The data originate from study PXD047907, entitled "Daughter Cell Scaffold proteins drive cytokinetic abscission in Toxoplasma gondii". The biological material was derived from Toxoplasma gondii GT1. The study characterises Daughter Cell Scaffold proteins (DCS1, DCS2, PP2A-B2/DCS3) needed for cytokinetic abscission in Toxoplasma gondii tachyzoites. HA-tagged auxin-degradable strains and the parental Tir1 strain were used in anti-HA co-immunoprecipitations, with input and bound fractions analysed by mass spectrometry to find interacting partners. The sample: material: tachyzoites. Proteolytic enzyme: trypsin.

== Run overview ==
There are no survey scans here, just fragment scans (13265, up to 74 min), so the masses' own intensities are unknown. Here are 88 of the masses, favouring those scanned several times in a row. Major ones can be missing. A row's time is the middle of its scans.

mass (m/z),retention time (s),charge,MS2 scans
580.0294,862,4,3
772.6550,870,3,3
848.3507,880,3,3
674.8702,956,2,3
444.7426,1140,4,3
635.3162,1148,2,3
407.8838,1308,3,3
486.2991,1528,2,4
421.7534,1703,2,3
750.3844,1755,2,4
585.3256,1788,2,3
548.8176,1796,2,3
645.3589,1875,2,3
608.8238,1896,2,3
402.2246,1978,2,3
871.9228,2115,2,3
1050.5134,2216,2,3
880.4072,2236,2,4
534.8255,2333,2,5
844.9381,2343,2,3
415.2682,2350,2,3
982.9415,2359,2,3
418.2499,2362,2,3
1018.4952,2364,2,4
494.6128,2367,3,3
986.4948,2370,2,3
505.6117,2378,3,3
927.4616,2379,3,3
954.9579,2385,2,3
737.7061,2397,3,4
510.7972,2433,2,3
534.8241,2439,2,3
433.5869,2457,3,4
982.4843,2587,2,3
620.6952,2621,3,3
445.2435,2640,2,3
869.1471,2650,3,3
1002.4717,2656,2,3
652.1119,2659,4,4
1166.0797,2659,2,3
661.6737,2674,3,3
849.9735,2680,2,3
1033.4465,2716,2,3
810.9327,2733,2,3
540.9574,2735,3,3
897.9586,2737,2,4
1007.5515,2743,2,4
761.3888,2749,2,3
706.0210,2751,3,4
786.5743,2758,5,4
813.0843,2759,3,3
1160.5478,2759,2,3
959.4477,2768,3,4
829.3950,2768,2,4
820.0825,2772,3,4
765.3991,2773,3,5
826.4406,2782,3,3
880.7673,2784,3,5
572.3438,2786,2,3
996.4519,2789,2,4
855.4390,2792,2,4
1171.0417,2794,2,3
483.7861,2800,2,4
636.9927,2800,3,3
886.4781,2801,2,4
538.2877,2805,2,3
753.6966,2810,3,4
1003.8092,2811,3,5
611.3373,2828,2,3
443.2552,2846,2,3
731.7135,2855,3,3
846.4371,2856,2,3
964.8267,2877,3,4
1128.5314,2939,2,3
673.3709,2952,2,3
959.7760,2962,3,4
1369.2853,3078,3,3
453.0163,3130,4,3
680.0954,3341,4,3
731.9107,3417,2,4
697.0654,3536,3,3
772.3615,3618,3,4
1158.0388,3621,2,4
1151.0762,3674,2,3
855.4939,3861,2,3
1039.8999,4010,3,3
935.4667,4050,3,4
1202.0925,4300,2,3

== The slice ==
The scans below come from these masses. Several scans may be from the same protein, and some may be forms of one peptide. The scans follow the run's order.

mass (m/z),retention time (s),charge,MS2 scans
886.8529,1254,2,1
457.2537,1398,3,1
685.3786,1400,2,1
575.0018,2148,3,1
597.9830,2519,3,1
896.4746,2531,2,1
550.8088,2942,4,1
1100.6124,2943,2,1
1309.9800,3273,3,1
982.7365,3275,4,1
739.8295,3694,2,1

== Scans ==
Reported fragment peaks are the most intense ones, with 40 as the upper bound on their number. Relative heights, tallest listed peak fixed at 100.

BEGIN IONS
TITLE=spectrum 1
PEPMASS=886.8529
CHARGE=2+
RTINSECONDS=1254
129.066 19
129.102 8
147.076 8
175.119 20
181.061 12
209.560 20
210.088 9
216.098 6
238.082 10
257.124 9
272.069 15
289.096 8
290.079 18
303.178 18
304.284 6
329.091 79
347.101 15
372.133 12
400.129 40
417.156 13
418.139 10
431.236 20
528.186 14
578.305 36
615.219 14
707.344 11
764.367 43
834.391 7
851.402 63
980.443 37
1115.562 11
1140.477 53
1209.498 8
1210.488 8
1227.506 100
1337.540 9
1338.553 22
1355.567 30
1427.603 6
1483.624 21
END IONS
Proposed peptide: EC[Carbamidomethyl]GAQSC[Carbamidomethyl]ESGEFQQR, 99%
Peak identities: y1 at 175.119, y2 at 303.178, y3 at 431.236, y4 at 578.305, y5 at 707.344, y6 at 764.367, y7 at 851.402, y8 at 980.443, y9 at 1140.477, y10 at 1227.506, y11 at 1355.567, y13 at 1483.624, b2 at 290.079, b3 at 347.101, b4 at 418.139, y10-H2O at 1209.498, y10-NH3 at 1210.488, b2-H2O at 272.069, b3-H2O at 329.091, b4-H2O at 400.129, b5-H2O at 528.186, b6-H2O at 615.219, internal GA at 129.066, internal QS at 216.098, internal QQ at 257.124, internal C[Carbamidomethyl]GA at 289.096, internal C[Carbamidomethyl]GAQ at 417.156

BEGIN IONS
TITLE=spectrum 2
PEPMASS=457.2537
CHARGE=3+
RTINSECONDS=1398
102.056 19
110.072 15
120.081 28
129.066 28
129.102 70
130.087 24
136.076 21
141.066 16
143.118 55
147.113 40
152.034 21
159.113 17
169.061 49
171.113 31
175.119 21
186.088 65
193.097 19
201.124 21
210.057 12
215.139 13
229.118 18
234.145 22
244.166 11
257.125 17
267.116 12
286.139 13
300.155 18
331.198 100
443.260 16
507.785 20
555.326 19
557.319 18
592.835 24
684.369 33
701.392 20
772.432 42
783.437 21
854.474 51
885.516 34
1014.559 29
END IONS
Proposed peptide: GQAVELAVRDPSK, 99%
Peak identities: y1 at 147.113, y2 at 234.145, y3 at 331.198, y6 at 701.392, y7 at 772.432, y8 at 885.516, y8++ at 443.260, y9 at 1014.559, y9++ at 507.785, y10++ at 557.319, y11++ at 592.835, b2 at 186.088, b3 at 257.125, y1-H2O at 129.102, y1-NH3 at 130.087, y6-NH3 at 684.369, b2-NH3 at 169.061, internal AV-CO at 143.118, internal AV at 171.113, internal VE-CO at 201.124, internal VE at 229.118, internal AVE at 300.155, immonium E at 102.056

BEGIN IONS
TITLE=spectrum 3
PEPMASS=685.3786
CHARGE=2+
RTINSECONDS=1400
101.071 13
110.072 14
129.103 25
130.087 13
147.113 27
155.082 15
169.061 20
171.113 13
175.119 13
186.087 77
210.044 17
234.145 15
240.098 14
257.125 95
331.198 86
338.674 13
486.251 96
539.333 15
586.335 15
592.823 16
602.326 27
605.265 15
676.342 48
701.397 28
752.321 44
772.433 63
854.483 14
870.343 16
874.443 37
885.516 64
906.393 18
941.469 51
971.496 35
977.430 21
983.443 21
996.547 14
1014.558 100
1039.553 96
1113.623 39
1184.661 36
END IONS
Same neutral mass as scan 2, at another charge and at about the same time. Recurring here: scan 2's b3, y1, y2, y3, y6, y7, y8 and y9.
Proposed peptide: GQAVELAVRDPSK, 99%
Peak identities: y1 at 147.113, y2 at 234.145, y3 at 331.198, y5 at 602.326, y6 at 701.397, y7 at 772.433, y8 at 885.516, y9 at 1014.558, y10 at 1113.623, y11 at 1184.661, b2 at 186.087, b3 at 257.125, b10 at 1039.553, y1-H2O at 129.103, y1-NH3 at 130.087, y9-H2O at 996.547, b2-NH3 at 169.061, b3-NH3 at 240.098, internal AV at 171.113, immonium Q at 101.071

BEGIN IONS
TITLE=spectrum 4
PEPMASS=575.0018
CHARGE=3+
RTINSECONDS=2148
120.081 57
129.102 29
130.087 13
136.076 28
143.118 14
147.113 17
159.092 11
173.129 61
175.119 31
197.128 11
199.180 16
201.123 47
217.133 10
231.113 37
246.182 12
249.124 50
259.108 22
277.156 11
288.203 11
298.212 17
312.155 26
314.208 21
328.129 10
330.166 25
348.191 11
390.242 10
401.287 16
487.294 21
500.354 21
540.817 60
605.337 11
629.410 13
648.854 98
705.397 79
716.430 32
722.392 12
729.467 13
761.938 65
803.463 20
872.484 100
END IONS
Proposed peptide: SLLLSEPNLTNRPLR, 99%
Peak identities: y1 at 175.119, y2 at 288.203, y9++ at 540.817, y10++ at 605.337, y11++ at 648.854, y12++ at 705.397, y13++ at 761.938, b2 at 201.123, b3 at 314.208, a2 at 173.129, internal LSE-H2O at 312.155, internal LSE at 330.166

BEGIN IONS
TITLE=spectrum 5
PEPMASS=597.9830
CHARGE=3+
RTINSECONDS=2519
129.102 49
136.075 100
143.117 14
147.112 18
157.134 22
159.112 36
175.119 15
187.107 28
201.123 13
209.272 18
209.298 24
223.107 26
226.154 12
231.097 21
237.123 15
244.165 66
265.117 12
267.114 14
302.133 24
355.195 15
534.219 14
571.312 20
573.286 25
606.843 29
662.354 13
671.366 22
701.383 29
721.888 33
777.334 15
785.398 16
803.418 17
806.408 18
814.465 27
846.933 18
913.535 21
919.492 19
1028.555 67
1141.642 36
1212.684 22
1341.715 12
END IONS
Proposed peptide: VSYTEAIDVLKAEEPK, 99%
Peak identities: y1 at 147.112, y2 at 244.165, y5 at 573.286, y6 at 701.383, y7 at 814.465, y8 at 913.535, y9 at 1028.555, y10 at 1141.642, y11 at 1212.684, y11++ at 606.843, y12 at 1341.715, y12++ at 671.366, y13++ at 721.888, y14++ at 803.418, y15++ at 846.933, b2 at 187.107, y1-H2O at 129.102, y2-H2O at 226.154, y3-H2O at 355.195, y12-H2O++ at 662.354, a2 at 159.112, internal TE at 231.097, internal YT-CO at 237.123, internal YT at 265.117, internal TEA at 302.133, immonium Y at 136.075

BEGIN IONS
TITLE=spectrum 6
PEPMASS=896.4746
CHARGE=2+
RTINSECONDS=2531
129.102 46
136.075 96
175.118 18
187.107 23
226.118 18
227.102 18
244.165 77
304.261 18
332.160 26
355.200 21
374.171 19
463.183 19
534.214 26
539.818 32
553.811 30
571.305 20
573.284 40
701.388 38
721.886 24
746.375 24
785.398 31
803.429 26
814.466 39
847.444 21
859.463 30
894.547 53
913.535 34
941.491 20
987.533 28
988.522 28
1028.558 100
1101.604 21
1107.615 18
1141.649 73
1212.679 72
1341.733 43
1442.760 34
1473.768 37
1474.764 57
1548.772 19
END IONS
Same neutral mass as scan 5, in a different charge state and at about the same time. Shared peaks include that scan's y7, y8, y9, y10, y11, y12, y13++ and y14++.
Proposed peptide: VSYTEAIDVLKAEEPK, 99%
Peak identities: y2 at 244.165, y5 at 573.284, y6 at 701.388, y7 at 814.466, y8 at 913.535, y9 at 1028.558, y10 at 1141.649, y11 at 1212.679, y12 at 1341.733, y13 at 1442.760, y13++ at 721.886, y14++ at 803.429, b2 at 187.107, b14 at 1548.772, y1-H2O at 129.102, y3-H2O at 355.200, b3-H2O at 332.160, b7-H2O at 746.375, internal EP at 227.102, immonium Y at 136.075

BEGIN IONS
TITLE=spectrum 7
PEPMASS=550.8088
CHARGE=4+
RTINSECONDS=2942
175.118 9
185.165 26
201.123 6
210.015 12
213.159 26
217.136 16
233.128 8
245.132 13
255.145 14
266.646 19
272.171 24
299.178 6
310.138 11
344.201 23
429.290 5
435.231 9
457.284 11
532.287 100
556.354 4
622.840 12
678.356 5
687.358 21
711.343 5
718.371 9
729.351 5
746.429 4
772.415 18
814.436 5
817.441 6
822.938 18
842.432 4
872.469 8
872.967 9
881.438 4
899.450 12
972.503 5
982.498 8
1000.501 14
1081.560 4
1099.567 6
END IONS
Proposed peptide: LVMLVTGIENIRDTIPYPR, 99%
Peak identities: y1 at 175.118, y2 at 272.171, y3 at 435.231, y4 at 532.287, y4++ at 266.646, y6 at 746.429, y10++ at 622.840, y11++ at 687.358, y13++ at 772.415, y14++ at 822.938, y15++ at 872.469, b2 at 213.159, b3 at 344.201, b4 at 457.284, b5 at 556.354, y2-NH3 at 255.145, y11-H2O++ at 678.356, y14-NH3++ at 814.436, a2 at 185.165, a4 at 429.290, internal VT at 201.123, internal ML-CO at 217.136, internal ML at 245.132, y15++ isotope at 872.967

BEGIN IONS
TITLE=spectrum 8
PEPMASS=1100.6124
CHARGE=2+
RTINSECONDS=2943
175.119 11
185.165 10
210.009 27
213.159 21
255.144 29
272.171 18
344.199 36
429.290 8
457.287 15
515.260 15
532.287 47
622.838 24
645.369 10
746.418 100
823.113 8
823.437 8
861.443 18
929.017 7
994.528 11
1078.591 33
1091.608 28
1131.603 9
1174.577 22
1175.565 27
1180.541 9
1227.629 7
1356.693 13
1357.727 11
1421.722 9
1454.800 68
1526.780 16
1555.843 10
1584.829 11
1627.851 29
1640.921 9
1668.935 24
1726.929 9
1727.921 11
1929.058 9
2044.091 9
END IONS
The same neutral mass as scan 7, at another charge and at about the same time. Shared peaks include scan 7's b2, b3, b4, y1, y2, y4, y6 and y10++.
Proposed peptide: LVMLVTGIENIRDTIPYPR, 99%
Peak identities: y1 at 175.119, y2 at 272.171, y4 at 532.287, y5 at 645.369, y6 at 746.418, y7 at 861.443, y10++ at 622.838, y16++ at 929.017, y17++ at 994.528, b2 at 213.159, b3 at 344.199, b4 at 457.287, b13 at 1454.800, b14 at 1555.843, b15 at 1668.935, b17 at 1929.058, y2-NH3 at 255.144, y4-NH3 at 515.260, y11-NH3 at 1356.693, y13-NH3 at 1526.780, y14-NH3 at 1627.851, y15-NH3 at 1726.929, a2 at 185.165, a4 at 429.290, p-H2O++ at 1091.608, y15-NH3 isotope at 1727.921

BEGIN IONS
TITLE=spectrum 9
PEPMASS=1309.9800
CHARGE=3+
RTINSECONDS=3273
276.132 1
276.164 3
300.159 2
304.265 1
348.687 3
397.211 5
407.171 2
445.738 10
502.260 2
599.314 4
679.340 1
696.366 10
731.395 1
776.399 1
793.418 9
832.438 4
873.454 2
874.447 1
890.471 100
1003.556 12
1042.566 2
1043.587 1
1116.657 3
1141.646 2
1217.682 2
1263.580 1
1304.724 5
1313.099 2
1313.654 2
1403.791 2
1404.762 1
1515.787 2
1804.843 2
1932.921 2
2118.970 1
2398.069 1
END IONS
Proposed peptide: GFLYIHTPIVTASDC[Carbamidomethyl]EGAGEMFQVSTLLPPPPPETR, 99%
Peak identities: y2 at 276.164, y4 at 502.260, y5 at 599.314, y5++ at 300.159, y6 at 696.366, y6++ at 348.687, y7 at 793.418, y7++ at 397.211, y8 at 890.471, y8++ at 445.738, y9 at 1003.556, y10 at 1116.657, y11 at 1217.682, y12 at 1304.724, y13 at 1403.791, b6 at 731.395, b7 at 832.438, b9 at 1042.566, b10 at 1141.646, b14 at 1515.787, b16 at 1804.843, b18 at 1932.921, b20 at 2118.970, y6-NH3 at 679.340, y7-NH3 at 776.399, y8-NH3 at 873.454, internal FQ at 276.132, internal MFQ at 407.171

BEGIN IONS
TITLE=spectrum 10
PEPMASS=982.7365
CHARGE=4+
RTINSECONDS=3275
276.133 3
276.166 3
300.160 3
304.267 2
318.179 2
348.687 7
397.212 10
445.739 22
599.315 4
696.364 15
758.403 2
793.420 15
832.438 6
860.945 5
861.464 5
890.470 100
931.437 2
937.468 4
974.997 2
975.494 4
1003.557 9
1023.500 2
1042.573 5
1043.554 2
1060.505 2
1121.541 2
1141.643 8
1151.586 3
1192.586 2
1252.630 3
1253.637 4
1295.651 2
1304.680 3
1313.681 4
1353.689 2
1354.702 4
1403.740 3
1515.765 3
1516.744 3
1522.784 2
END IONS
The same neutral mass as scan 9, in a different charge state and at about the same time. Recurring here: that scan's y5++, y6, y6++, y7, y7++, y8, y8++ and y9.
Proposed peptide: GFLYIHTPIVTASDC[Carbamidomethyl]EGAGEMFQVSTLLPPPPPETR, 90%
Peak identities: y2 at 276.166, y5 at 599.315, y5++ at 300.160, y6 at 696.364, y6++ at 348.687, y7 at 793.420, y7++ at 397.212, y8 at 890.470, y8++ at 445.739, y9 at 1003.557, b3 at 318.179, b7 at 832.438, b9 at 1042.573, b10 at 1141.643, b14 at 1515.765, b14++ at 758.403, b17++ at 931.437, internal FQ at 276.133

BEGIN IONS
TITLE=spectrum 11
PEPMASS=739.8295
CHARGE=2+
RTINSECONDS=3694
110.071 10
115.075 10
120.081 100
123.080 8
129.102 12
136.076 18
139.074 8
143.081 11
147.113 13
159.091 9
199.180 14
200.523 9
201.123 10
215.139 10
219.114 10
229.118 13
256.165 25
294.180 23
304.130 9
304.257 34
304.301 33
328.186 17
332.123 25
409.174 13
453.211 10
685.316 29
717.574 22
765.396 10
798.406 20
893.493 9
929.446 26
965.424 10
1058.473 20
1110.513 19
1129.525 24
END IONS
Proposed peptide: DSFAEMLFEDFK, 99%
Peak identities: y1 at 147.113, y2 at 294.180, y5 at 685.316, y6 at 798.406, y7 at 929.446, y8 at 1058.473, y9 at 1129.525, y1-H2O at 129.102, b3-H2O at 332.123, internal FA at 219.114, immonium F at 120.081

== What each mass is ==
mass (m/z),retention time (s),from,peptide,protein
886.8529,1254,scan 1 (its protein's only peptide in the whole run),EC[Carbamidomethyl]GAQSC[Carbamidomethyl]ESGEFQQR,Protein phosphatase (S7W1Z8) (rests on one peptide)
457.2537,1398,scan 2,GQAVELAVRDPSK,asparagine--tRNA ligase (S7WKJ0)
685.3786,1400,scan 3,GQAVELAVRDPSK,asparagine--tRNA ligase (S7WKJ0)
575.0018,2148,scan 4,SLLLSEPNLTNRPLR,Actin-like protein ALP3b (S7WGJ5)
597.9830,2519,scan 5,VSYTEAIDVLKAEEPK,asparagine--tRNA ligase (S7WKJ0)
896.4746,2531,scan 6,VSYTEAIDVLKAEEPK,asparagine--tRNA ligase (S7WKJ0)
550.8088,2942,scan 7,LVMLVTGIENIRDTIPYPR,asparagine--tRNA ligase (S7WKJ0)
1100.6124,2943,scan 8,LVMLVTGIENIRDTIPYPR,asparagine--tRNA ligase (S7WKJ0)
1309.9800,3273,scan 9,GFLYIHTPIVTASDC[Carbamidomethyl]EGAGEMFQVSTLLPPPPPETR,asparagine--tRNA ligase (S7WKJ0)
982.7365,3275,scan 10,GFLYIHTPIVTASDC[Carbamidomethyl]EGAGEMFQVSTLLPPPPPETR,asparagine--tRNA ligase (S7WKJ0)
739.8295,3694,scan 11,DSFAEMLFEDFK,Actin-like protein ALP3b (S7WGJ5)

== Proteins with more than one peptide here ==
- Scans 2, 3, 5, 6, 7, 8, 9 and 10: 4 peptides of asparagine--tRNA ligase (TGGT1_270510, S7WKJ0). These scans cover residues 262-274, 336-371, 519-534 and 651-669 of its 676 residues.
- Scans 4 and 11: 2 peptides of Actin-like protein ALP3b (TGGT1_248890, S7WGJ5). These scans cover residues 182-208 of its 567 residues.